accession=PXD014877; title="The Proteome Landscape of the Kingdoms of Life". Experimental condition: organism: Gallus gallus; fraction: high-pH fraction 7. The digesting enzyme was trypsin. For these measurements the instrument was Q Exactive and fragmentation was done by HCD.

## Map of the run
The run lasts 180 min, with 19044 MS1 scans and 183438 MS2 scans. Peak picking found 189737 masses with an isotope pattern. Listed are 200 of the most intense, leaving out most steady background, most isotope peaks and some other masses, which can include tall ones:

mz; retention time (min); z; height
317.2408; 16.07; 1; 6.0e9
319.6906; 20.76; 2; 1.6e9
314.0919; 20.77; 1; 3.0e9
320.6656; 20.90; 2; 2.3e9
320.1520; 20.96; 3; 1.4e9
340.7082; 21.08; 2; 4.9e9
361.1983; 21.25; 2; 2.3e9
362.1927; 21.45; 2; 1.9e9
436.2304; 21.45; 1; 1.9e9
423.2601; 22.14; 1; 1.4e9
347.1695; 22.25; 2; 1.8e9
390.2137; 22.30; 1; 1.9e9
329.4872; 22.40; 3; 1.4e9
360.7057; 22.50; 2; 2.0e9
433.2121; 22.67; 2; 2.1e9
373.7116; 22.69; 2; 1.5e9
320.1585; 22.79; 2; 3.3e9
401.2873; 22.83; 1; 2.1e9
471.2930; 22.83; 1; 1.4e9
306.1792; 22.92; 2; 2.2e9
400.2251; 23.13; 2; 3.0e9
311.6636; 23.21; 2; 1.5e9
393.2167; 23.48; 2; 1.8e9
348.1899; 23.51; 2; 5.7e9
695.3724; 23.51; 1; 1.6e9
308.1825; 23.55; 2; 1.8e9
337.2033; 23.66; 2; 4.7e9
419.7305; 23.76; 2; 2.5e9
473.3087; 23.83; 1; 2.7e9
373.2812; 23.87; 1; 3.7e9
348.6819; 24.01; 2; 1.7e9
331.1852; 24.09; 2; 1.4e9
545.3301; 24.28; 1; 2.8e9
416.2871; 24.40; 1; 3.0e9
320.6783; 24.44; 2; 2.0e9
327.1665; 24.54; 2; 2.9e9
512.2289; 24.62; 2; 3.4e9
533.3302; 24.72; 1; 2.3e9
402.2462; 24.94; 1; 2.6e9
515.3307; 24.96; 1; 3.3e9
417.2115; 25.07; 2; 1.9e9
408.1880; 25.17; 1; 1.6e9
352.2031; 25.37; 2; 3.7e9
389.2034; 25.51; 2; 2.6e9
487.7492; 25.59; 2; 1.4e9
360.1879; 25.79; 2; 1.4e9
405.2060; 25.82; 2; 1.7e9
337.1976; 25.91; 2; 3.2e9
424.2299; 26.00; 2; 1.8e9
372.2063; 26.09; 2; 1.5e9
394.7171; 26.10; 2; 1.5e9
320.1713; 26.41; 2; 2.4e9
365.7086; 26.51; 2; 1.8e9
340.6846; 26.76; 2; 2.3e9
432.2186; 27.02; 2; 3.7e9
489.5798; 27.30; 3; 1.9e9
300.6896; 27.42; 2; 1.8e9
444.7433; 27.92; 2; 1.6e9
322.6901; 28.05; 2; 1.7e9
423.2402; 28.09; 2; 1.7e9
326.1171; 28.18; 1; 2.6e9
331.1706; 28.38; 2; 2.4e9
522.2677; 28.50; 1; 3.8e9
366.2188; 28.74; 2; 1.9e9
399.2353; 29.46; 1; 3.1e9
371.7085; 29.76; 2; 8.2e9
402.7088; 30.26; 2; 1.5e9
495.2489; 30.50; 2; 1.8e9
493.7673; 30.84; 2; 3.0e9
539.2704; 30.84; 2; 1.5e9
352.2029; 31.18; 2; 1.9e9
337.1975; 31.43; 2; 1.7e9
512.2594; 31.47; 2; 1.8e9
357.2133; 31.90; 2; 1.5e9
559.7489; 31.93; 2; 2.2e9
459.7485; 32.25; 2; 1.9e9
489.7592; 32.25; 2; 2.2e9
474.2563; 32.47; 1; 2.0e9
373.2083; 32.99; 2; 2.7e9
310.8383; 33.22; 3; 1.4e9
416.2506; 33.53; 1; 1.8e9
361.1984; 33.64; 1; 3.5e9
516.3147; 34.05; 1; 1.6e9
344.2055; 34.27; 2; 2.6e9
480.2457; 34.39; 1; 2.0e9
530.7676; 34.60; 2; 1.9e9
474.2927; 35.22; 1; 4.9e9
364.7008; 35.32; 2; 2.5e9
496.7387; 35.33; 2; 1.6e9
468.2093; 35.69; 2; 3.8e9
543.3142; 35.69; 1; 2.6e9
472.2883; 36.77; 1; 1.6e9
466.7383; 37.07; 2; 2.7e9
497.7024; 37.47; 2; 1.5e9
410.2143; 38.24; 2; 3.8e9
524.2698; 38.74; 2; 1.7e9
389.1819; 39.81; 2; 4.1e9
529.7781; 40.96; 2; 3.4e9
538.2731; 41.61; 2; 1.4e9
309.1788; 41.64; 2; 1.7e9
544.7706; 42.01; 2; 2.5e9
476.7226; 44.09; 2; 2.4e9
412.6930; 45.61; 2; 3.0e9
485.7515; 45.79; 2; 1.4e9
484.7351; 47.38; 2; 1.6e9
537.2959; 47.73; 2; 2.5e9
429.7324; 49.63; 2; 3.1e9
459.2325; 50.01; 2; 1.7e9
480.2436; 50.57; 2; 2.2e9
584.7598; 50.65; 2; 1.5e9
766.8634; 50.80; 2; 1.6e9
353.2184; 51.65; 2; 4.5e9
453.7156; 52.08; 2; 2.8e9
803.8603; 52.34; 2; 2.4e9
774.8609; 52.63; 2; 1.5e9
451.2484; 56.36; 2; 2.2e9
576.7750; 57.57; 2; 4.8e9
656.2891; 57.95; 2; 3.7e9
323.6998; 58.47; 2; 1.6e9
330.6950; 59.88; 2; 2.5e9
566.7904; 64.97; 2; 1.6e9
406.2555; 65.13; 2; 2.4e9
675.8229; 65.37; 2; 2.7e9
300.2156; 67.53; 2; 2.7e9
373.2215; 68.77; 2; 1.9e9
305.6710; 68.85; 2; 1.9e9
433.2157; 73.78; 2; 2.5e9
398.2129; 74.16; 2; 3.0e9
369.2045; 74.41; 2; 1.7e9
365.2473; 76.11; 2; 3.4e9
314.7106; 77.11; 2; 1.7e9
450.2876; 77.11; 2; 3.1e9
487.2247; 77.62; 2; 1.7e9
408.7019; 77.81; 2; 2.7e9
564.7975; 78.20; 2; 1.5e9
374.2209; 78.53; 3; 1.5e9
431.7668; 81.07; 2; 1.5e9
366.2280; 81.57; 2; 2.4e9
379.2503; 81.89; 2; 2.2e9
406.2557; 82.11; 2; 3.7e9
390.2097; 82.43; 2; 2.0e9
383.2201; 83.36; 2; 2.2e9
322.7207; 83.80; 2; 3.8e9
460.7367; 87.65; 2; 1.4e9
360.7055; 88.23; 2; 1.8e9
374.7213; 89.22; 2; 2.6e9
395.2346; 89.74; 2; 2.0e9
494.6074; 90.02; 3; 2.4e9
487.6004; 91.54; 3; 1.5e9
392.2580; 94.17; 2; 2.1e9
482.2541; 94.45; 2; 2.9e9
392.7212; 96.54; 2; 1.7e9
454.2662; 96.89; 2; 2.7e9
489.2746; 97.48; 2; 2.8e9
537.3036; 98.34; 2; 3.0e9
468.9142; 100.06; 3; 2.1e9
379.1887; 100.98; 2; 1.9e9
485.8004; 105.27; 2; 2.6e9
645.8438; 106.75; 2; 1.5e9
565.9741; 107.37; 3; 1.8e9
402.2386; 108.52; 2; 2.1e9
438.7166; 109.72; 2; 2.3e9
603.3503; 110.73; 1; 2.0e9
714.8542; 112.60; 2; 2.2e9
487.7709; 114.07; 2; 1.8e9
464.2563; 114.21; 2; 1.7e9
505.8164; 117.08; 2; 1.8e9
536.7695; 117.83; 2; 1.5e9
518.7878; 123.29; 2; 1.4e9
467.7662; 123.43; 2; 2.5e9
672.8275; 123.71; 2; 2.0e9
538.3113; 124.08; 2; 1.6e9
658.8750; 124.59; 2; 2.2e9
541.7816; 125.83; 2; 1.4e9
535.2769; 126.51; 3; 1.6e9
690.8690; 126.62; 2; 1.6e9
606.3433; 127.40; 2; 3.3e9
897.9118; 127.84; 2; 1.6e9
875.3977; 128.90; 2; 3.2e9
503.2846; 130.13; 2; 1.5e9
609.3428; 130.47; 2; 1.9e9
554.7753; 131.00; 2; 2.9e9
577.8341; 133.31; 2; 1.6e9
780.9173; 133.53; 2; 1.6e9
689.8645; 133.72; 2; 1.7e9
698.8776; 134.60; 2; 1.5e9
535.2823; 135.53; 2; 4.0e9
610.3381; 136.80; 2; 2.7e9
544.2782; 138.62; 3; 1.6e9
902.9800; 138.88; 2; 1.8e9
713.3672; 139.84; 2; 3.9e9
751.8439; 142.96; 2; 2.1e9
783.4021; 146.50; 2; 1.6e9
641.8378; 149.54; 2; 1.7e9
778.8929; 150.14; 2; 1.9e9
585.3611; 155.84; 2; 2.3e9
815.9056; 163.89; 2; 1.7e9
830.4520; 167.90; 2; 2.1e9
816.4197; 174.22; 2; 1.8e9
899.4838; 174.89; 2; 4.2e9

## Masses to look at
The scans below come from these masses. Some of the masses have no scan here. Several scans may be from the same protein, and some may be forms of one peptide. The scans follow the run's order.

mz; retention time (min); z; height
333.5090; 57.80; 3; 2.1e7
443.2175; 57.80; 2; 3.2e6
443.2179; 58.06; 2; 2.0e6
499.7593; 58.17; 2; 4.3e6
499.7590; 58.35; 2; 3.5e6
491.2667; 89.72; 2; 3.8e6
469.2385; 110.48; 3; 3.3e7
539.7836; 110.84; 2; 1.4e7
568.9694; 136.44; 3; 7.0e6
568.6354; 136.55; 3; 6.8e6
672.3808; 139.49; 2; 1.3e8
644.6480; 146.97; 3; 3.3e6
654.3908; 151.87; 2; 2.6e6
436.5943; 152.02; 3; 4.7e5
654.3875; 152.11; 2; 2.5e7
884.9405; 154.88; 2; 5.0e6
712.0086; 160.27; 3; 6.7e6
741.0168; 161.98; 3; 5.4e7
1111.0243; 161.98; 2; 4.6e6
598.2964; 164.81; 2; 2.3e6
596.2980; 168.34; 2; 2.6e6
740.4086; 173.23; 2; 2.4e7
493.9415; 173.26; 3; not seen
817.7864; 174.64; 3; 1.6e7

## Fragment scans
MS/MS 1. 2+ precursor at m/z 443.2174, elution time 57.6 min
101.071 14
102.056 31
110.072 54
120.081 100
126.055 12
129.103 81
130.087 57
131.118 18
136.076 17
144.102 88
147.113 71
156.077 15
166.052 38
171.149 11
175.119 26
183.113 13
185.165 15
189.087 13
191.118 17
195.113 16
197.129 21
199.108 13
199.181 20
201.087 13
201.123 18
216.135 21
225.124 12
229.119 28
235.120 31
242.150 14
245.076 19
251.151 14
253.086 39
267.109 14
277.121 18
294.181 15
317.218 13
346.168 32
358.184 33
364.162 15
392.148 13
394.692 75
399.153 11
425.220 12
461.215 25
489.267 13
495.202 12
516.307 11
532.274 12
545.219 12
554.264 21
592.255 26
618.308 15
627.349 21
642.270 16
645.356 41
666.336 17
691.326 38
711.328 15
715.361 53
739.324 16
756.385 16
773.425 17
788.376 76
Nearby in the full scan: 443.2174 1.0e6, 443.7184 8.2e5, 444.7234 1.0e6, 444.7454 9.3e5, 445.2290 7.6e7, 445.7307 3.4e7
Fragment matches: y1 +K 147.113, y2 +F 294.181, y3 +M 425.220, y4 +E 554.264, y5 +H 691.326, y5++ 346.168, y6 +P 788.376, y6++ 394.692, b2 +PP 195.113, b4 +HE 461.215, b5 +M 592.255, b6 +F 739.324, y1-H2O 129.103, y1-NH3 130.087, a6 711.328, int(PHE) 364.162, int(PHEM) 495.202, int(HEMF) 545.219, int(PHEMF) 642.270, E immonium 102.056, H immonium 110.072, F immonium 120.081
First choice: PPHEMFK 99%

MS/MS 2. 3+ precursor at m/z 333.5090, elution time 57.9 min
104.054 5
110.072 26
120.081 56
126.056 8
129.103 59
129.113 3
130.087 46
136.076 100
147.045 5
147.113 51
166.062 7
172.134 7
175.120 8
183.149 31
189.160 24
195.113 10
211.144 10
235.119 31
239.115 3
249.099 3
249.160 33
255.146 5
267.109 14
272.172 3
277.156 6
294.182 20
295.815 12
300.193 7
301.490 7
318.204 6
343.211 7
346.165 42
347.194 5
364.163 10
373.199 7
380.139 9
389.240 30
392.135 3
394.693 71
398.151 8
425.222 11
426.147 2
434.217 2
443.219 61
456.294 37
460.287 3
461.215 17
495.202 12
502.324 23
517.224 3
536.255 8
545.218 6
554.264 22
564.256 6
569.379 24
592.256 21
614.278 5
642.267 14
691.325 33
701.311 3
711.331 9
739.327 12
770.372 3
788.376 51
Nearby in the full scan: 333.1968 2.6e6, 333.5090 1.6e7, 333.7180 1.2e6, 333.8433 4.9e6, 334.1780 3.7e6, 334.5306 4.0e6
Relative to scan 1, this peptide measures about 113.08 Da heavier. The two peak together, so the shorter may have broken off the longer in the ion source. Shared peaks include scan 1's y1, y2, y3, y4, y5, y5++, y6 and y6++.
Fragment matches: y1 +K 147.113, y2 +F 294.182, y3 +M 425.222, y4 +E 554.264, y5 +H 691.325, y5++ 346.165, y6 +P 788.376, y6++ 394.693, y7++ +P 443.219, y7+++ 295.815, b2 +IP 211.144, y1-H2O 129.103, y1-NH3 130.087, y2-NH3 277.156, y4-H2O 536.255, y6-H2O 770.372, y7-H2O++ 434.217, a2 183.149, int(PP) 195.113, int(PH) 235.119, int(HE-CO) 239.115, int(HE-H2O) 249.099, int(HE) 267.109, int(PHE) 364.163, int(HEM-H2O) 380.139, int(HEM) 398.151, int(PPHE) 461.215, int(PHEM) 495.202, int(HEMF) 545.218, int(PPHEM) 592.256, int(PHEMF) 642.267, int(PPHEMF) 739.327, M immonium 104.054, H immonium 110.072, F immonium 120.081
First choice: IPPHEMFK 99%

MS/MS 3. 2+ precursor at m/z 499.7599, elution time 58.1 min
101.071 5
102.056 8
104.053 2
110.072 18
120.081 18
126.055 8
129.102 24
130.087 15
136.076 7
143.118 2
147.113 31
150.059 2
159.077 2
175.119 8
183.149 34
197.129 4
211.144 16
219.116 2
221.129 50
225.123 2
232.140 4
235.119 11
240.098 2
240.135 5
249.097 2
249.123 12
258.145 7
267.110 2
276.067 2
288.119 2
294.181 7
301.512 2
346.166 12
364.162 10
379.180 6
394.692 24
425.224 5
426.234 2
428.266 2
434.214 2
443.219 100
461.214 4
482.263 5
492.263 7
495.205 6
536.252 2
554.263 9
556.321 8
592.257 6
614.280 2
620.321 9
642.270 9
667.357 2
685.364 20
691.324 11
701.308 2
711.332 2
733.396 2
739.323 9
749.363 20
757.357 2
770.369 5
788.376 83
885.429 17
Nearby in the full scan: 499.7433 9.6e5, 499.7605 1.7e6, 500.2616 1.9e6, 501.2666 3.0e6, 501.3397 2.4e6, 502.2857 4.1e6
The same neutral mass as scan 2, at another charge and at about the same time. The peaks in common include that scan's y2, y3, y4, y5, y5++, y6, y6++ and y7++.
Fragment matches: y1 +K 147.113, y2 +F 294.181, y3 +M 425.224, y4 +E 554.263, y5 +H 691.324, y5++ 346.166, y6 +P 788.376, y6++ 394.692, y7 +P 885.429, y7++ 443.219, b2 +IP 211.144, y1-H2O 129.102, y1-NH3 130.087, y4-H2O 536.252, y6-H2O 770.369, y7-H2O++ 434.214, a2 183.149, int(PH) 235.119, int(HE-H2O) 249.097, int(HE) 267.110, int(PHE) 364.162, int(PPHE) 461.214, int(PHEM) 495.205, int(PPHEM) 592.257, int(PHEMF) 642.270, int(PPHEMF) 739.323, E immonium 102.056, M immonium 104.053, H immonium 110.072, F immonium 120.081
First choice: IPPHEMFK 99%

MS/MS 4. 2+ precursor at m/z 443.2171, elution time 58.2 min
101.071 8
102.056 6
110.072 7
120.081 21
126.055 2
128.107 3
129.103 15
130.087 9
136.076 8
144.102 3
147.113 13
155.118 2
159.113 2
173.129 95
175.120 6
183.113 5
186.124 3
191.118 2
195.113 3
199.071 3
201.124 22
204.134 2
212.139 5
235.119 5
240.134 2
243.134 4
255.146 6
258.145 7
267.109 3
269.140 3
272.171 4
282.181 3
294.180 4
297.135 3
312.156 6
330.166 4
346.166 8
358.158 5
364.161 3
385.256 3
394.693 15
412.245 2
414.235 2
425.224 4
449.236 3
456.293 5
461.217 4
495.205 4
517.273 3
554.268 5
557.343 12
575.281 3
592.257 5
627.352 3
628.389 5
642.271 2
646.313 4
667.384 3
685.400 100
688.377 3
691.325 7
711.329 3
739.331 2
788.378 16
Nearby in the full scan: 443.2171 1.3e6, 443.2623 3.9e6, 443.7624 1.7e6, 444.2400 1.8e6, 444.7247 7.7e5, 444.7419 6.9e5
Same precursor as scan 1. Recurring here: scan 1's y1, y2, y3, y4, y5, y5++, y6 and y6++.
Fragment matches: y1 +K 147.113, y2 +F 294.180, y3 +M 425.224, y4 +E 554.268, y5 +H 691.325, y5++ 346.166, y6 +P 788.378, y6++ 394.693, b2 +PP 195.113, b4 +HE 461.217, b5 +M 592.257, b6 +F 739.331, y1-H2O 129.103, y1-NH3 130.087, a6 711.329, int(PHE) 364.161, int(PHEM) 495.205, int(PHEMF) 642.271, E immonium 102.056, H immonium 110.072, F immonium 120.081
First choice: PPHEMFK 99%

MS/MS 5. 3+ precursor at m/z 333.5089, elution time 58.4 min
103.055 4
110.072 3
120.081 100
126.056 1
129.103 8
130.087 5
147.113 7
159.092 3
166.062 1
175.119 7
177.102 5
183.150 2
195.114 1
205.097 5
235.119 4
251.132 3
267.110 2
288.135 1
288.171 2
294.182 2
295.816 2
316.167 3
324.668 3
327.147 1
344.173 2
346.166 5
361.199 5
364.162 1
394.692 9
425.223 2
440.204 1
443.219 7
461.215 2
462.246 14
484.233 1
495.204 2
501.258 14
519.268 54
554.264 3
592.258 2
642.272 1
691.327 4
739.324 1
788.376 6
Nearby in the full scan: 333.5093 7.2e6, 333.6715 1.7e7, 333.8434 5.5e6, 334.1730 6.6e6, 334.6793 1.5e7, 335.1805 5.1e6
The same precursor as scan 2. The peaks in common include scan 2's y3, y4, y5, y5++, y6, y6++, y7++ and y7+++.
Fragment matches: y1 +K 147.113, y2 +F 294.182, y3 +M 425.223, y4 +E 554.264, y5 +H 691.327, y5++ 346.166, y6 +P 788.376, y6++ 394.692, y7++ +P 443.219, y7+++ 295.816, y1-H2O 129.103, y1-NH3 130.087, b6-H2O++ 344.173, a2 183.150, int(PP) 195.114, int(PH) 235.119, int(HE) 267.110, int(PHE) 364.162, int(PPHE) 461.215, int(PHEM) 495.204, int(PPHEM) 592.258, int(PHEMF) 642.272, int(PPHEMF) 739.324, H immonium 110.072, F immonium 120.081
First choice: IPPHEMFK 99%

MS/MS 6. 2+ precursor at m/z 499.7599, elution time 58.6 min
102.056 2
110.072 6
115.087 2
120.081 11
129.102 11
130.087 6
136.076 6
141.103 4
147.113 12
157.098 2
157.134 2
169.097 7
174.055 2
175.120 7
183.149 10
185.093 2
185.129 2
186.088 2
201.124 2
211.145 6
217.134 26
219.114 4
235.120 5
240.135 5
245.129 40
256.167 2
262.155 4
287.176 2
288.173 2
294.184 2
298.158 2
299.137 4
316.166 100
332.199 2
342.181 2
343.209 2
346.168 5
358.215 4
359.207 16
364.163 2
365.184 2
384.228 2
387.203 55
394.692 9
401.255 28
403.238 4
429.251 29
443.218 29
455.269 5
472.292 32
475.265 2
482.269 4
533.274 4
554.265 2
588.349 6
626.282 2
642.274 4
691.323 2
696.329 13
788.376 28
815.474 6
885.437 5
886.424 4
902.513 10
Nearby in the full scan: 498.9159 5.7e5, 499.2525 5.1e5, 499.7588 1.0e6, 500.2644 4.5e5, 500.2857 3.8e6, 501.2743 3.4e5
Same precursor as scan 3. Recurring here: scan 3's y2, y4, y5, y5++, y6, y6++, y7 and y7++.
Fragment matches: y1 +K 147.113, y2 +F 294.184, y4 +EM 554.265, y5 +H 691.323, y5++ 346.168, y6 +P 788.376, y6++ 394.692, y7 +P 885.437, y7++ 443.218, b2 +IP 211.145, y1-H2O 129.102, y1-NH3 130.087, a2 183.149, int(PHE) 364.163, int(PHEMF) 642.274, E immonium 102.056, H immonium 110.072, F immonium 120.081
First choice: IPPHEMFK 99%

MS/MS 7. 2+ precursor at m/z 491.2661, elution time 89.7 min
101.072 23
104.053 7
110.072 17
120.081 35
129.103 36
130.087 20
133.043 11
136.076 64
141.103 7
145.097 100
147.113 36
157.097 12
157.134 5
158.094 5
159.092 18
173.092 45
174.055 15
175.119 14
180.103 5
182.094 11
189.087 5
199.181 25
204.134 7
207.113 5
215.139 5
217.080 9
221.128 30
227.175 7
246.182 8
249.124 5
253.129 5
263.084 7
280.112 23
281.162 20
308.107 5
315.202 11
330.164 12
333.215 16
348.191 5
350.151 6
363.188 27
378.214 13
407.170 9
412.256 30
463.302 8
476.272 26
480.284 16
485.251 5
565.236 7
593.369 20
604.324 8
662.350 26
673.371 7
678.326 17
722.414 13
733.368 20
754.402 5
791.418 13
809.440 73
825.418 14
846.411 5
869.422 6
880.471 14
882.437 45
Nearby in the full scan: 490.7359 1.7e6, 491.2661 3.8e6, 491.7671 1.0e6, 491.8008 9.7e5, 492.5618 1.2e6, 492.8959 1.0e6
Fragment matches: y1 +K 147.113, y2 +V 246.182, y3 +S 333.215, y4 +F 480.284, y5 +L 593.369, y6 +E 722.414, y7 +S 809.440, y8 +A 880.471, b2 +TA 173.092, y1-H2O 129.103, y1-NH3 130.087, y3-H2O 315.202, a2 145.097, int(LFS) 348.191, F immonium 120.081
First choice: TASELFSVK 99%

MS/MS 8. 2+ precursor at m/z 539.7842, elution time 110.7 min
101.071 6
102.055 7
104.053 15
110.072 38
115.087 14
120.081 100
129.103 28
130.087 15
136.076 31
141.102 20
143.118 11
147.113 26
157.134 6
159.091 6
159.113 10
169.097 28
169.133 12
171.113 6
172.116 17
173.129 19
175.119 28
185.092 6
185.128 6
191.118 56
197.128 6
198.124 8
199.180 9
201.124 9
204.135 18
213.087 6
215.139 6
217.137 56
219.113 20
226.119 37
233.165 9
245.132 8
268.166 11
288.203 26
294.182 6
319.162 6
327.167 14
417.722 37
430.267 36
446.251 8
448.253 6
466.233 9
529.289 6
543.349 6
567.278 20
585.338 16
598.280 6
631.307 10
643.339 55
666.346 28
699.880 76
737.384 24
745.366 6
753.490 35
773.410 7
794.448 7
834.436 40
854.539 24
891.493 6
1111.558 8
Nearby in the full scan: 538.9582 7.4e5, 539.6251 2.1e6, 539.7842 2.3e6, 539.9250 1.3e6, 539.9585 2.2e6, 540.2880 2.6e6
Fragment matches: y1 +K 147.113, y2 +G 204.135, y3 +D 319.162, y4 +F 466.233, y5 +T 567.278, y6 +V 666.346, y7 +A 737.384, y8 +P 834.436, y8++ 417.722, b2 +ML 245.132, y1-H2O 129.103, y1-NH3 130.087, a2 217.137, int(PAV) 268.166, int(PAVTFD) 631.307, M immonium 104.053, F immonium 120.081
First choice: MLPAVTFDGK 99%

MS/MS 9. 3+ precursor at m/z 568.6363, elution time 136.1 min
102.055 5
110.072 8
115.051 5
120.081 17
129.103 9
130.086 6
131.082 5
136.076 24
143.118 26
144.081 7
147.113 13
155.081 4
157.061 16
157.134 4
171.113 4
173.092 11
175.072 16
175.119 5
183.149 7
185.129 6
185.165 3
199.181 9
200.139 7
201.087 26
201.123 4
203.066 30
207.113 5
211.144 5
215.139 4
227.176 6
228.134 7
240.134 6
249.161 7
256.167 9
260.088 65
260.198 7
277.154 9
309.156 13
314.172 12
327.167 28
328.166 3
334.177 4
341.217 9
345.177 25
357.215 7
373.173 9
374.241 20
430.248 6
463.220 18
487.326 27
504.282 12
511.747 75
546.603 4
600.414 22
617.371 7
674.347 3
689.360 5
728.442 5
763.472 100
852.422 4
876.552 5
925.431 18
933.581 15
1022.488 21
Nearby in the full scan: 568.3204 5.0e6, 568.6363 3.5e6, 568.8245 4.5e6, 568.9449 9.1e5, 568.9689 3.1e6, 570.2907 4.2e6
Fragment matches: y1 +R 175.119, y8 925.431, y8++ 463.220, y9 +P 1022.488, y9++ 511.747, b2 +AE 201.087, b3 +L 314.172, a2 173.092, int(GLG) 228.134, int(LAA) 256.167, E immonium 102.055, H immonium 110.072
First choice: AELLAALPPGLGEHC[+57.0215]R 90%
Probably mixed in: SDGIYIINLK (2+, m/z 568.32): y1 147.113, b2 203.066, b3 260.088, y2 260.198, b4 373.173, y3 374.241, y4 487.326, y6 763.472, y7 876.552, y8 933.581

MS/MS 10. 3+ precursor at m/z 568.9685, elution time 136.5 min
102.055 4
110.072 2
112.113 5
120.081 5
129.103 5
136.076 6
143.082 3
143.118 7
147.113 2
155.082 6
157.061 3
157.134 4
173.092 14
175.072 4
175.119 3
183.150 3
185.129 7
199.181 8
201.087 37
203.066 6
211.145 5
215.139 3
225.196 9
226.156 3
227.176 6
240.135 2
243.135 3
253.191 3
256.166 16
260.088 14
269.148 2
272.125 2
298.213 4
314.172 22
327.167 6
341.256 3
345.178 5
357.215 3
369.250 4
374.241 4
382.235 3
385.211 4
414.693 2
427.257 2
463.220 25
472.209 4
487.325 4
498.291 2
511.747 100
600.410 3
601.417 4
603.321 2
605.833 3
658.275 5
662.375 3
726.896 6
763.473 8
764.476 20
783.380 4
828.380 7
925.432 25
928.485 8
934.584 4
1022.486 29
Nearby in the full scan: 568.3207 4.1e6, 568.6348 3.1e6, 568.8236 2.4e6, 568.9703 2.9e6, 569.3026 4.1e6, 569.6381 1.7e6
Fragment matches: y1 +R 175.119, y3 +HC[+57.0215] 472.209, y5 +GE 658.275, y7 +GL 828.380, y7++ 414.693, y8 +P 925.432, y8++ 463.220, y9 +P 1022.486, y9++ 511.747, b2 +AE 201.087, b3 +L 314.172, b4 +L 427.257, b5 +A 498.291, a2 173.092, int(AA) 143.082, int(PG) 155.082, int(LA-CO) 157.134, int(LP-CO) 183.150, int(LA) 185.129, int(LL-CO) 199.181, int(LP) 211.145, int(EL-CO) 215.139, int(LL) 227.176, int(EL) 243.135, int(LAA) 256.166, int(LLA) 298.213, int(LLAA) 369.250, E immonium 102.055, H immonium 110.072
First choice: AELLAALPPGLGEHC[+57.0215]R selected as M+1 99%

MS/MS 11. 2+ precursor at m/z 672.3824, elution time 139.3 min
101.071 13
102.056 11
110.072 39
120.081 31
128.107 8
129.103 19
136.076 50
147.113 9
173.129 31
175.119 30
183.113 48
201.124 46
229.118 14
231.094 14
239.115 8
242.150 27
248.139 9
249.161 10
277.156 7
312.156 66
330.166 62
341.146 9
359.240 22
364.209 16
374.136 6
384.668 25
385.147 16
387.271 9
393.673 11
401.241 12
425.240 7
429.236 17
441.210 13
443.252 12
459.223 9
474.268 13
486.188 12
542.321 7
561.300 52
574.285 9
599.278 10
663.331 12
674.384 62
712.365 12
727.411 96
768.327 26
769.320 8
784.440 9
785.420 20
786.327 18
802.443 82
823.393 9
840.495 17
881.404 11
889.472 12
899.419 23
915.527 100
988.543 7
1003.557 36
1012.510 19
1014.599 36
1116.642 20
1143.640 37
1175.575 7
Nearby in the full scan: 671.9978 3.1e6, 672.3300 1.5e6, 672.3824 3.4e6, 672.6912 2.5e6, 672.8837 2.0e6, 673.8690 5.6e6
Fragment matches: y1 +R 175.119, y3 +AL 359.240, y4 +D 474.268, y5 +S 561.300, y6 +L 674.384, y7 +Q 802.443, y8 +L 915.527, y9 +V 1014.599, y10 +E 1143.640, b2 +VT 201.124, b3 +E 330.166, b4 +V 429.236, b5 +L 542.321, y7-H2O 784.440, y7-NH3 785.420, b2-H2O 183.113, b3-H2O 312.156, a2 173.129, a4 401.241, int(EV) 229.118, int(LQ) 242.150, int(TEVL) 443.252, Q immonium 101.071, E immonium 102.056
First choice: VTEVLQLSDALR 99%
Probably mixed in: HTSTGSQSIIYIPQDIVR (3+, m/z 672.36): b2 239.115, y3 387.271, y6 727.411, y7 840.495, b9 899.419, y8 1003.557, b10 1012.510, y9 1116.642, b11 1175.575

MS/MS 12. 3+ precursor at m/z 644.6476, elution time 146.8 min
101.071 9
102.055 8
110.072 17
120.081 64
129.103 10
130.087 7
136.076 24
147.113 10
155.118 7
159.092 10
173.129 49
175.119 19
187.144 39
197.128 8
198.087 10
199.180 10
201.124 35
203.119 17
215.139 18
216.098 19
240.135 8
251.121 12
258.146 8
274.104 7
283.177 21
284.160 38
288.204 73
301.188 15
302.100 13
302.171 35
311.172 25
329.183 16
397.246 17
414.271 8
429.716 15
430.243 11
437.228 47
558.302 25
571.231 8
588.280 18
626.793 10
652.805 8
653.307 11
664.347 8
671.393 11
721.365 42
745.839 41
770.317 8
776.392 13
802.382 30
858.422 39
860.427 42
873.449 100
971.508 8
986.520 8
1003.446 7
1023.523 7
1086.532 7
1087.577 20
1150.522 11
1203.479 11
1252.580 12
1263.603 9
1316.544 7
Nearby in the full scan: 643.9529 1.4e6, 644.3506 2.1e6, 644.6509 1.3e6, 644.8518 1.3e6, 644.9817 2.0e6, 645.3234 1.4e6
Fragment matches: y1 +R 175.119, y2 +L 288.204, y6 664.347, y7 +G 721.365, y8 +H 858.422, y8++ 429.716, y9 +I 971.508, y10 +D 1086.532, y12++ +SM 652.805, y14++ +GE 745.839, y15++ +L 802.382, b3 +AGS 216.098, b4 +I 329.183, b3-H2O 198.087, b4-H2O 311.172, a2 101.071, a4 301.188, int(GSI-H2O) 240.135, int(GSI) 258.146, int(GES) 274.104, E immonium 102.055, H immonium 110.072, F immonium 120.081, y12++ M+1 653.307
First choice: AGSILGESMDIHGGGFDLR 99%

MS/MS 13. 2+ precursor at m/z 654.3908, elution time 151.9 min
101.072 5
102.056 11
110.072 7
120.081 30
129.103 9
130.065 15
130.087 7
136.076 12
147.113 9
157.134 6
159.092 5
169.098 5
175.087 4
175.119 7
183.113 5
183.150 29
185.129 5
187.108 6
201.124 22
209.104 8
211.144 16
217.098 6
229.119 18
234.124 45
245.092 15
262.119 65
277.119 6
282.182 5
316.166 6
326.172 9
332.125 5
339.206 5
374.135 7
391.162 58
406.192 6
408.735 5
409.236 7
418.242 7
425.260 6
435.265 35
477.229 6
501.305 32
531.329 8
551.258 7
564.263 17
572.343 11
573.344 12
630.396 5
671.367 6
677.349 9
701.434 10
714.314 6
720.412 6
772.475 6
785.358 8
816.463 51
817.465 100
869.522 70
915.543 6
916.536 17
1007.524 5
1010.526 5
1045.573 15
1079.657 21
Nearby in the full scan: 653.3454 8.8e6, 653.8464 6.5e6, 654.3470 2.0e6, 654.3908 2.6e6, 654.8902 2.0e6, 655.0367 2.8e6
Fragment matches: y1 +R 175.119, y4 +GSV 418.242, y5 +L 531.329, y6 +V 630.396, y7 +A 701.434, y8 +A 772.475, y9 +P 869.522, y9++ 435.265, y11 +PL 1079.657, b2 +VE 229.119, b3 +P 326.172, a2 201.124, int(LPA) 282.182, int(PAAV) 339.206, E immonium 102.056
First choice: VEPLPAAVLGSVR 99%

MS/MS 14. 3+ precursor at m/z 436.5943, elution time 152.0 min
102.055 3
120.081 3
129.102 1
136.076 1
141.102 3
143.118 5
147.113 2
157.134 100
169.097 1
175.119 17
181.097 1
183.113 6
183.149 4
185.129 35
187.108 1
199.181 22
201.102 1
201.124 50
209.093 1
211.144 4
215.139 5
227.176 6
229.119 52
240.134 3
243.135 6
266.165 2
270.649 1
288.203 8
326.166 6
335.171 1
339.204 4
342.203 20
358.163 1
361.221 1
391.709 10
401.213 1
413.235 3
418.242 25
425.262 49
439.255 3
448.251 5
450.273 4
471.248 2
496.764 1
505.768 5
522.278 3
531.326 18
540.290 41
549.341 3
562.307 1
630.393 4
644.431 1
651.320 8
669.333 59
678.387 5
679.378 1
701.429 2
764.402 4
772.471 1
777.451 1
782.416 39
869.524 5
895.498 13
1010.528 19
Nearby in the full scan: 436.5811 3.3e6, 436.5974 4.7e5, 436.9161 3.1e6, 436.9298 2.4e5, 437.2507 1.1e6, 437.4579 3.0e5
Same neutral mass as scan 13, in a different charge state and at about the same time. Shared peaks include that scan's b3, y1, y4, y5, y6, y7, y8 and y9.
Fragment matches: y1 +R 175.119, y3 +SV 361.221, y4 +G 418.242, y5 +L 531.326, y5++ 266.165, y6 +V 630.393, y7 +A 701.429, y8 +A 772.471, y9 +P 869.524, b2 +VE 229.119, b3 +P 326.166, b4 +L 439.255, b7 +PAA 678.387, b8 +V 777.451, y4-NH3 401.213, a2 201.124, int(PAA) 240.134, int(PAAV) 339.204, int(PLPAA) 450.273, int(PLPAAV) 549.341, E immonium 102.055
First choice: VEPLPAAVLGSVR 99%
Probably mixed in: ALIDLLEDHLR (3+, m/z 436.58): b2 185.129, y2 288.203, y3 425.262, y4 540.290, y5 669.333, y6 782.416, y7 895.498, y8 1010.528

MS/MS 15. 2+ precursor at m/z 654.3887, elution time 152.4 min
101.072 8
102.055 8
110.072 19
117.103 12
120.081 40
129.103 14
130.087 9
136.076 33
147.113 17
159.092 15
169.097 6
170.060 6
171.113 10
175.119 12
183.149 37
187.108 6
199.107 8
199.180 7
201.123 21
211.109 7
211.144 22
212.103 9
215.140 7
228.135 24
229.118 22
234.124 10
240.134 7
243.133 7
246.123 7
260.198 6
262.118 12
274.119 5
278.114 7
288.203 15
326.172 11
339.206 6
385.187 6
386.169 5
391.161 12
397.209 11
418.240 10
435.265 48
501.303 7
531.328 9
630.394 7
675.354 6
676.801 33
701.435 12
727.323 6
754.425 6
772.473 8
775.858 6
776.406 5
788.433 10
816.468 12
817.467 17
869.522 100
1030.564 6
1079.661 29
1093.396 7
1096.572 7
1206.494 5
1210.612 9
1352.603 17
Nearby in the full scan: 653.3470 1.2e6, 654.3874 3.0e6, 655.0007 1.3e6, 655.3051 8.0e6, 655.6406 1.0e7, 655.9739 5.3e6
Same neutral mass as scan 14, at another charge and at about the same time. Recurring here: that scan's b3, y1, y4, y5, y6, y7, y8 and y9.
Fragment matches: y1 +R 175.119, y4 +GSV 418.240, y5 +L 531.328, y6 +V 630.394, y7 +A 701.435, y8 +A 772.473, y9 +P 869.522, y9++ 435.265, y11 +PL 1079.661, b2 +VE 229.118, b3 +P 326.172, b2-H2O 211.109, a2 201.123, int(PAA) 240.134, int(PAAV) 339.206, E immonium 102.055
First choice: VEPLPAAVLGSVR 99%

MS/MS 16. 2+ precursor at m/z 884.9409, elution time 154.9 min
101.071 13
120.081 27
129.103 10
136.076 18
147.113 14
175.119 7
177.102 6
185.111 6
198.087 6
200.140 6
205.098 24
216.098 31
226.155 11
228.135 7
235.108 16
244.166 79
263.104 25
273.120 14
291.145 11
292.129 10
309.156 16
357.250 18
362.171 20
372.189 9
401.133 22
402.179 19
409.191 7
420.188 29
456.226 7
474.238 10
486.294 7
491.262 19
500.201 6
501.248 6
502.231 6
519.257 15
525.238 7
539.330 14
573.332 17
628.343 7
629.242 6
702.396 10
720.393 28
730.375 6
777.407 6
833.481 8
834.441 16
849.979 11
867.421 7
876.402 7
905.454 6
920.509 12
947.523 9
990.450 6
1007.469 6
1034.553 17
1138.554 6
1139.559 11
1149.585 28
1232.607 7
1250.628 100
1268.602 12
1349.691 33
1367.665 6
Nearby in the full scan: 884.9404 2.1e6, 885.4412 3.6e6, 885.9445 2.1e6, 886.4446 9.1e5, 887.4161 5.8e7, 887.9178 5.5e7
Fragment matches: y1 +K 147.113, y2 +P 244.166, y3 +L 357.250, y4 +E 486.294, y6 +FS 720.393, y7 +I 833.481, y8 +S 920.509, y9 +N 1034.553, y10 +D 1149.585, y11 +T 1250.628, y12 +V 1349.691, b2 +FG 205.098, b3 +S 292.129, b4 +Q 420.188, b5 +V 519.257, y1-H2O 129.103, y2-H2O 226.155, y11-H2O 1232.607, y13-H2O++ 730.375, b4-H2O 402.179, b5-H2O 501.248, b5-NH3 502.231, a2 177.102, a5 491.262, int(SQ-H2O) 198.087, int(QV-CO) 200.140, int(SQ) 216.098, int(QV) 228.135, int(FS) 235.108, int(GSQ) 273.120, int(GSQV) 372.189, Q immonium 101.071, F immonium 120.081
First choice: FGSQVTDNSIFSELPK 99%

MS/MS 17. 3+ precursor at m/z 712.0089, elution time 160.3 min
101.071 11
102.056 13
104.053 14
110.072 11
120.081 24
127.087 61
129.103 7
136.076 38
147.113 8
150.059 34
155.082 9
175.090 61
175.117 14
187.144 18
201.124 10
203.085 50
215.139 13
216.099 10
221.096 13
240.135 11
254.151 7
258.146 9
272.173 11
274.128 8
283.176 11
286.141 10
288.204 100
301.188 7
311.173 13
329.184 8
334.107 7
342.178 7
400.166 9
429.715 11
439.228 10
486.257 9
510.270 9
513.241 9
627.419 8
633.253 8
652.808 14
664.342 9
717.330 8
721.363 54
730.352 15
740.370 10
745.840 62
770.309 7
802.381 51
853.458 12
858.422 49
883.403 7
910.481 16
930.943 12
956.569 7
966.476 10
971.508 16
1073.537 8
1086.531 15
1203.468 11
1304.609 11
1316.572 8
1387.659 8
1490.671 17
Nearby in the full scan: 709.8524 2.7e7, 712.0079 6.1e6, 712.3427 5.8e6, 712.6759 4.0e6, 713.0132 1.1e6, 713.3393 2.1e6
Against scan 12, this peptide measures about 202.08 Da heavier. Shared peaks include that scan's y7, y8, y8++, y9, y10, y12++, y14++ and y15++.
Fragment matches: y1 +R 175.117, y2 +L 288.204, y6 664.342, y7 +G 721.363, y8 +H 858.422, y8++ 429.715, y9 +I 971.508, y9++ 486.257, y10 +D 1086.531, y12 +SM 1304.609, y12++ 652.808, y13++ +E 717.330, y14 +G 1490.671, y14++ 745.840, y15++ +L 802.381, y18++ +GSI 930.943, y19++ +A 966.476, b2 +AM 203.085, b5-H2O 400.166, a2 175.090, int(SI) 201.124, int(AGS) 216.099, int(GSI-H2O) 240.135, int(GSI) 258.146, int(AGSI) 329.184, int(SMD) 334.107, E immonium 102.056, M immonium 104.053, H immonium 110.072, F immonium 120.081
First choice: AMAGSILGESMDIHGGGFDLR 99%

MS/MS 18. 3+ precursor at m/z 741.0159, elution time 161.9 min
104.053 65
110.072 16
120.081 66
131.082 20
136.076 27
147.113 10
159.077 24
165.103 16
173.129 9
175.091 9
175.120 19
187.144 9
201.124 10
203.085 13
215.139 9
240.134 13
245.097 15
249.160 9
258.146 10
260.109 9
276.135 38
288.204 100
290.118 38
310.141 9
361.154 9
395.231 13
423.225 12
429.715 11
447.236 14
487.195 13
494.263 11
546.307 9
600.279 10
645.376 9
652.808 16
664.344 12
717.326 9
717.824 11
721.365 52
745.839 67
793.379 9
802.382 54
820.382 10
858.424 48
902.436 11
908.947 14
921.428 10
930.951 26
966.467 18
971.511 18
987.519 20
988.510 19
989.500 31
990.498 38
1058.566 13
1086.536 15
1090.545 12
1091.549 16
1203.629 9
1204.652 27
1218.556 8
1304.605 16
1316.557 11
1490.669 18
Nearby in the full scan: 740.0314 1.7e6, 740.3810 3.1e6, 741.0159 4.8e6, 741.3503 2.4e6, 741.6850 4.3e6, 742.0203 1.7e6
Compared with scan 17, the neutral mass is about 87.02 Da heavier. The peaks in common include that scan's y12, y12++, y13++, y14, y14++, y15++, y18++ and y19++.
Fragment matches: y1 +R 175.120, y2 +L 288.204, y6 664.344, y7 +G 721.365, y8 +H 858.424, y8++ 429.715, y9 +I 971.511, y10 +D 1086.536, y12 +SM 1304.605, y12++ 652.808, y13++ +E 717.326, y14 +G 1490.669, y14++ 745.839, y15++ +L 802.382, y17++ +SI 902.436, y18++ +G 930.951, y19++ +A 966.467, b2 +SA 159.077, b3 +M 290.118, b4 +A 361.154, y15-H2O++ 793.379, b6-H2O 487.195, b7-H2O 600.279, a2 131.082, int(SI-CO) 173.129, int(AM-CO) 175.091, int(SI) 201.124, int(AM) 203.085, int(GSI-H2O) 240.134, int(GSI) 258.146, int(MAG) 260.109, M immonium 104.053, H immonium 110.072, F immonium 120.081, y13++ M+1 717.824
First choice: SAMAGSILGESMDIHGGGFDLR 99%

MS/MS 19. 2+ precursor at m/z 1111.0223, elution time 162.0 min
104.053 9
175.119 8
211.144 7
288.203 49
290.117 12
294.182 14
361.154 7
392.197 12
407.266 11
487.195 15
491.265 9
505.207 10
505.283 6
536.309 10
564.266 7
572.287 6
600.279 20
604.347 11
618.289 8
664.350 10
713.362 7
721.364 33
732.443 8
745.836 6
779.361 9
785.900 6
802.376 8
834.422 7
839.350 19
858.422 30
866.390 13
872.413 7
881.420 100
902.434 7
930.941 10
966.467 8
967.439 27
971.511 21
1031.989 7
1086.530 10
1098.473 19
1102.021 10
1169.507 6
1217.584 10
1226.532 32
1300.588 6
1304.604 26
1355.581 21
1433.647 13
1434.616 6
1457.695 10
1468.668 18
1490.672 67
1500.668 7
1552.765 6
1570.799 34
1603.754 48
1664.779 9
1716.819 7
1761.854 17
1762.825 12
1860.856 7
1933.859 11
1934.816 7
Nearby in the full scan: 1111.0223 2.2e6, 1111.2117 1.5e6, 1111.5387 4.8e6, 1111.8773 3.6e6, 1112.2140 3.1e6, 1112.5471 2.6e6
The same neutral mass as scan 18, in a different charge state and at about the same time. Shared peaks include scan 18's y10, y12, y14, y14++, y15++, y17++, y18++ and y19++.
Fragment matches: y1 +R 175.119, y2 +L 288.203, y6 664.350, y7 +G 721.364, y8 +H 858.422, y9 +I 971.511, y10 +D 1086.530, y11 +M 1217.584, y12 +S 1304.604, y13 +E 1433.647, y14 +G 1490.672, y14++ 745.836, y15 +L 1603.754, y15++ 802.376, y16 +I 1716.819, y17++ +S 902.434, y18++ +G 930.941, y19++ +A 966.467, y20++ +M 1031.989, b3 +SAM 290.117, b4 +A 361.154, b6 +GS 505.207, b7 +I 618.289, b15 1500.668, b16++ +G 779.361, b20 1933.859, b20++ 967.439, b6-H2O 487.195, b7-H2O 600.279, b8-H2O 713.362, p-H2O++ 1102.021, M immonium 104.053
First choice: SAMAGSILGESMDIHGGGFDLR 99%

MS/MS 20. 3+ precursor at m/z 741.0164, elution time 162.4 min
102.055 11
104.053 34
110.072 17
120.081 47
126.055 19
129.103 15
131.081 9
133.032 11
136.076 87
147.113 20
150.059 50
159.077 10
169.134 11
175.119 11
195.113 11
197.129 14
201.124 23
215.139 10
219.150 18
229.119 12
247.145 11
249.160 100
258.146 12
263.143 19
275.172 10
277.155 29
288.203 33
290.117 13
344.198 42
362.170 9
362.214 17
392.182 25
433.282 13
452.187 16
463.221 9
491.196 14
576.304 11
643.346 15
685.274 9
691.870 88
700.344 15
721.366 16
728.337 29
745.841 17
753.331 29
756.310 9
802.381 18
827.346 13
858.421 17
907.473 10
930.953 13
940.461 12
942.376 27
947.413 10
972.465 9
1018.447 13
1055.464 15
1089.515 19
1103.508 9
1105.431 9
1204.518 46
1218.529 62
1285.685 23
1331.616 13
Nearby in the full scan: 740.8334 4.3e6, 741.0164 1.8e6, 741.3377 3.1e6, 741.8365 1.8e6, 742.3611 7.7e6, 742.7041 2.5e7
Same precursor as scan 18. Shared peaks include scan 18's b3, y1, y2, y7, y8, y14++, y15++ and y18++.
Fragment matches: y1 +R 175.119, y2 +L 288.203, y7 721.366, y8 +H 858.421, y14++ 745.841, y15++ +L 802.381, y18++ +GSI 930.953, b2 +SA 159.077, b3 +M 290.117, a2 131.081, E immonium 102.055, M immonium 104.053, H immonium 110.072, F immonium 120.081
First choice: SAMAGSILGESMDIHGGGFDLR 90%

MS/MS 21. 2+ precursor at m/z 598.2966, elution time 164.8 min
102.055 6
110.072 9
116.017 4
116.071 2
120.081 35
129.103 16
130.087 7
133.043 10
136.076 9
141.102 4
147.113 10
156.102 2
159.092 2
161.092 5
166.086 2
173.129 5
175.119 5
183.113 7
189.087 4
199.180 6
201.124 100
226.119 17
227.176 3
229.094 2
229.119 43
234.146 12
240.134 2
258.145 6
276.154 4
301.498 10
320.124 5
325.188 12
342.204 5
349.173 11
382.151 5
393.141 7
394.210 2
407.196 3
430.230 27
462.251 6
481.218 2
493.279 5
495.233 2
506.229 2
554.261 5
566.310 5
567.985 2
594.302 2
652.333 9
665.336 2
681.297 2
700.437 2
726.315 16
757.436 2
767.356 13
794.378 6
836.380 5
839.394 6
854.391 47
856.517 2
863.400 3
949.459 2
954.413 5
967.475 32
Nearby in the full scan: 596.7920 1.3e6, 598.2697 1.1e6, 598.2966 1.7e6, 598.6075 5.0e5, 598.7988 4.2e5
Fragment matches: y1 +K 147.113, y2 +S 234.146, y3 +D 349.173, y4 +L 462.251, y5 +W[+3.9949] 652.333, y6 +D 767.356, y7 +S 854.391, y8 +L 967.475, b2 +DL 229.119, b3 +L 342.204, y1-H2O 129.103, y1-NH3 130.087, y7-H2O 836.380, y8-H2O 949.459, a2 201.124, int(LL-CO) 199.180, int(LL) 227.176, int(SDW[+3.9949]) 393.141, int(LSDW[+3.9949]) 506.229, W immonium 159.092
First choice: DLLSDW[+3.9949]LDSK 90%

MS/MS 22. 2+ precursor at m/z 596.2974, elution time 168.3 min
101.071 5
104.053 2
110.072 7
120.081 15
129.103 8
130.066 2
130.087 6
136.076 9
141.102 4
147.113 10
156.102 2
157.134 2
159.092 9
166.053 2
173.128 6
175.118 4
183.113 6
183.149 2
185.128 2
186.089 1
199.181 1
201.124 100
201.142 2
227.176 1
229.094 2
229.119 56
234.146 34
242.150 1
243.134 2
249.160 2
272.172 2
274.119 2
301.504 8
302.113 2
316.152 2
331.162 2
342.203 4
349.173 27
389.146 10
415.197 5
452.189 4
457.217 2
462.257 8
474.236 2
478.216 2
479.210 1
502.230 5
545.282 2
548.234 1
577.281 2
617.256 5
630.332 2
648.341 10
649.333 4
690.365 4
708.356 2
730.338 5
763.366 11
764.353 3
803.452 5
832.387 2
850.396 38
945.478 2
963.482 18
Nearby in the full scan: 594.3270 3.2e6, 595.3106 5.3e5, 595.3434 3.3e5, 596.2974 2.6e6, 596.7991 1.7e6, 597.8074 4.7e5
Compared with scan 21, the neutral mass is about 4.00 Da lighter. Recurring here: scan 21's b2, b3, y1, y2, y3 and y4. Shifted by that mass: that scan's y5 to 648.341, y6 to 763.366, y7 to 850.396, y8 to 963.482.
Fragment matches: y1 +K 147.113, y2 +S 234.146, y3 +D 349.173, y4 +L 462.257, y5 +W 648.341, y6 +D 763.366, y7 +S 850.396, y8 +L 963.482, b2 +DL 229.119, b3 +L 342.203, b6 +SDW 730.338, y1-H2O 129.103, y1-NH3 130.087, y3-H2O 331.162, y5-H2O 630.332, y7-H2O 832.387, y8-H2O 945.478, a2 201.124, int(LL-CO) 199.181, int(LL) 227.176, int(DW-CO) 274.119, int(DW) 302.113, int(LSD) 316.152, int(SDW) 389.146, int(DWL) 415.197, int(LSDW) 502.230, W immonium 159.092
First choice: DLLSDWLDSK 99%

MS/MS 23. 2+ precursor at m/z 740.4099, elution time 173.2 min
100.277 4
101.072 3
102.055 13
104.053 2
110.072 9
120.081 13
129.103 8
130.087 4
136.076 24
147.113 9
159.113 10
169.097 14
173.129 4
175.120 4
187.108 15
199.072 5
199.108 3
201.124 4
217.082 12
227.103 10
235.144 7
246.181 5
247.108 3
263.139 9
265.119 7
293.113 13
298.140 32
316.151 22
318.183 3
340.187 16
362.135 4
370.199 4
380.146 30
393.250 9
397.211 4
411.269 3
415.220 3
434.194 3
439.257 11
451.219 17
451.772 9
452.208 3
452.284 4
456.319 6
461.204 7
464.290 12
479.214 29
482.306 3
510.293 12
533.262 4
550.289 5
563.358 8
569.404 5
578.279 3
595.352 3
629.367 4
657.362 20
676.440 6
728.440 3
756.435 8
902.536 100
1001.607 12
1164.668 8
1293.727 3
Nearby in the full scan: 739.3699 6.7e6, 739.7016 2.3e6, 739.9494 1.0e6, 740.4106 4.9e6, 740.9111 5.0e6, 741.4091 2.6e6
Fragment matches: y1 +K 147.113, y2 +V 246.181, y3 +F 393.250, y4 +A 464.290, y5 +V 563.358, y6 +I 676.440, y8 +PE 902.536, y8++ 451.772, y9 +V 1001.607, y10 +Y 1164.668, b2 +VS 187.108, b3 +E 316.151, b4 +Y 479.214, b5 +V 578.279, y1-H2O 129.103, y1-NH3 130.087, b2-H2O 169.097, b3-H2O 298.140, b4-H2O 461.204, a2 159.113, a4 451.219, a5 550.289, int(SE-H2O) 199.072, int(PE-CO) 199.108, int(SE) 217.082, int(PE) 227.103, int(YV-CO) 235.144, int(YV) 263.139, int(EY-CO) 265.119, int(EY) 293.113, int(VAF) 318.183, int(PEI) 340.187, int(SEY-H2O) 362.135, int(SEY) 380.146, int(VPEI) 439.257, int(PEIVA) 510.293, int(PEIVAF) 657.362, E immonium 102.055, F immonium 120.081, Y immonium 136.076
First choice: VSEYVPEIVAFVK 99%

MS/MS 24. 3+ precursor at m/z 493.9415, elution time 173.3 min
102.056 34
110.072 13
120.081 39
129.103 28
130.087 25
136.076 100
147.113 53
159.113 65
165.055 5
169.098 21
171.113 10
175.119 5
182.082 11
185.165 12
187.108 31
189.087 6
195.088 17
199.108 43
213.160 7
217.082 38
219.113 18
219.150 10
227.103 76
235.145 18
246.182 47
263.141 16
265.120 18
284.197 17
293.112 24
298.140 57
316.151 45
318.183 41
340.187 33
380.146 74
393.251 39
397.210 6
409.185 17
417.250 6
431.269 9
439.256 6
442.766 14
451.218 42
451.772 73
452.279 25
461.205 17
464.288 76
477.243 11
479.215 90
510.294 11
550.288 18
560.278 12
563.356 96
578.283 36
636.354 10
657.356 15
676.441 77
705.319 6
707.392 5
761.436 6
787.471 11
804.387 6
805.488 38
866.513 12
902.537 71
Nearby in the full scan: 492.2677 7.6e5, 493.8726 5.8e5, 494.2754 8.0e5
The same neutral mass as scan 23, at another charge and at about the same time. The peaks in common include that scan's y1, y2, y3, y4, y5, y6, y8 and y8++.
Fragment matches: y1 +K 147.113, y2 +V 246.182, y3 +F 393.251, y4 +A 464.288, y5 +V 563.356, y6 +I 676.441, y7 +E 805.488, y8 +P 902.537, y8++ 451.772, b2 +VS 187.108, b3 +E 316.151, b4 +Y 479.215, b5 +V 578.283, b7 +PE 804.387, y1-H2O 129.103, y1-NH3 130.087, y7-H2O 787.471, y8-H2O++ 442.766, b2-H2O 169.098, b3-H2O 298.140, b4-H2O 461.205, b5-H2O 560.278, a2 159.113, a4 451.218, a5 550.288, int(VA) 171.113, int(IV-CO) 185.165, int(SE-CO) 189.087, int(PE-CO) 199.108, int(IV) 213.160, int(SE) 217.082, int(AF) 219.113, int(PE) 227.103, int(YV-CO) 235.145, int(YV) 263.141, int(EY-CO) 265.120, int(IVA) 284.197, int(EY) 293.112, int(VAF) 318.183, int(PEI) 340.187, int(SEY) 380.146, int(VAFV) 417.250, int(IVAF) 431.269, int(VPEI) 439.256, int(PEIVA) 510.294, E immonium 102.056, F immonium 120.081, Y immonium 136.076
First choice: VSEYVPEIVAFVK 99%

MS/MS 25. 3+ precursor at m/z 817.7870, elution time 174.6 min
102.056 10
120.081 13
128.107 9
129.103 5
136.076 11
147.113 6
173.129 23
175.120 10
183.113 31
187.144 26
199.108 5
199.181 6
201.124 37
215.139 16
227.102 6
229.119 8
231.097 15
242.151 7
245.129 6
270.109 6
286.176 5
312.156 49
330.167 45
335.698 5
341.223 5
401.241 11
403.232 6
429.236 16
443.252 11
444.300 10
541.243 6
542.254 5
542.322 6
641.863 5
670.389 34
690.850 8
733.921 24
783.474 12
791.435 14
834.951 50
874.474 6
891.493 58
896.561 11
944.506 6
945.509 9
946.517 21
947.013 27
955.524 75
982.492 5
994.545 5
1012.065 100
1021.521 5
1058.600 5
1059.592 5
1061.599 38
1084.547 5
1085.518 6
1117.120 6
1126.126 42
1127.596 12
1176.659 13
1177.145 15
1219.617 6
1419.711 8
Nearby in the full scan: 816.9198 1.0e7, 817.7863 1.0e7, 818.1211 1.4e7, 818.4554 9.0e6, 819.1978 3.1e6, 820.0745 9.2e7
Against scan 11, this peptide measures about 1107.59 Da heavier. Shared peaks include that scan's b2, b3, b4, b5 and y1.
Fragment matches: y1 +R 175.120, y4 +LGV 444.300, y6++ +PE 335.698, y8 +IL 896.561, y11++ +RDD 641.863, y13++ +AL 733.921, y14++ +D 791.435, y17++ +QLS 955.524, y18++ +L 1012.065, y19++ +V 1061.599, y20++ +E 1126.126, y21++ +T 1176.659, b2 +VT 201.124, b3 +E 330.167, b4 +V 429.236, b5 +L 542.322, b6 +Q 670.389, b7 +L 783.474, b15++ 834.951, b16++ +L 891.493, y9-NH3 994.545, y17-H2O++ 946.517, y17-NH3++ 947.013, y20-H2O++ 1117.120, b2-H2O 183.113, b3-H2O 312.156, a2 173.129, a4 401.241, int(PE-CO) 199.108, int(PE) 227.102, int(EV) 229.119, int(TE) 231.097, int(LQ) 242.151, int(VLQ) 341.223, int(TEVL) 443.252, E immonium 102.056
First choice: VTEVLQLSDALRDDILPELGVR 99%

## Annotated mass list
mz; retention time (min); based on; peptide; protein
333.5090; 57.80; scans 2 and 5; IPPHEMFK; CARS1
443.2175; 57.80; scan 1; PPHEMFK; CARS1
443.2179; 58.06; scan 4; PPHEMFK; CARS1
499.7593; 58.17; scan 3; IPPHEMFK; CARS1
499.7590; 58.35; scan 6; IPPHEMFK; CARS1
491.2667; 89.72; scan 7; TASELFSVK; CARS1
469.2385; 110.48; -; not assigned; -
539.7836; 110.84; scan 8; MLPAVTFDGK; UAP1L1
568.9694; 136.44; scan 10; AELLAALPPGLGEHC[+57.0215]R selected as M+1; UAP1L1
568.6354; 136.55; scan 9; AELLAALPPGLGEHC[+57.0215]R; UAP1L1
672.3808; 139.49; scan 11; VTEVLQLSDALR; CARS1
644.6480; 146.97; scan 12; AGSILGESMDIHGGGFDLR; CARS1
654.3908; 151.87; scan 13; VEPLPAAVLGSVR; UAP1L1
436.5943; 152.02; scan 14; VEPLPAAVLGSVR; UAP1L1
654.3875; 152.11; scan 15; VEPLPAAVLGSVR; UAP1L1
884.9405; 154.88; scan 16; FGSQVTDNSIFSELPK; CARS1
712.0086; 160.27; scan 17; AMAGSILGESMDIHGGGFDLR; CARS1
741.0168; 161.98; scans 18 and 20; SAMAGSILGESMDIHGGGFDLR; CARS1
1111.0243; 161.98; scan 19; SAMAGSILGESMDIHGGGFDLR; CARS1
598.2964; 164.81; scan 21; DLLSDW[+3.9949]LDSK; CARS1
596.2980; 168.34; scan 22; DLLSDWLDSK; CARS1
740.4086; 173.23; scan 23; VSEYVPEIVAFVK; CARS1
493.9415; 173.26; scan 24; VSEYVPEIVAFVK; CARS1
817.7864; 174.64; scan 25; VTEVLQLSDALRDDILPELGVR; CARS1

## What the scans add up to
- Scans 1, 2, 3, 4, 5, 6, 7, 11, 12, 16, 17, 18, 19, 20, 21, 22, 23, 24 and 25: 11 peptides of Cysteine--tRNA ligase, cytoplasmic (CARS1, Q5F408). These scans cover residues 131-139, 192-217, 241-253, 349-370, 607-628 and 685-692 of its 748 residues.
- Scans 8, 9, 10, 13, 14 and 15: 3 peptides of UDP-N-acetylglucosamine pyrophosphorylase 1 like 1 (UAP1L1, A0A8V1AFW1). These scans cover residues 32-47, 66-78 and 196-205 of its 501 residues.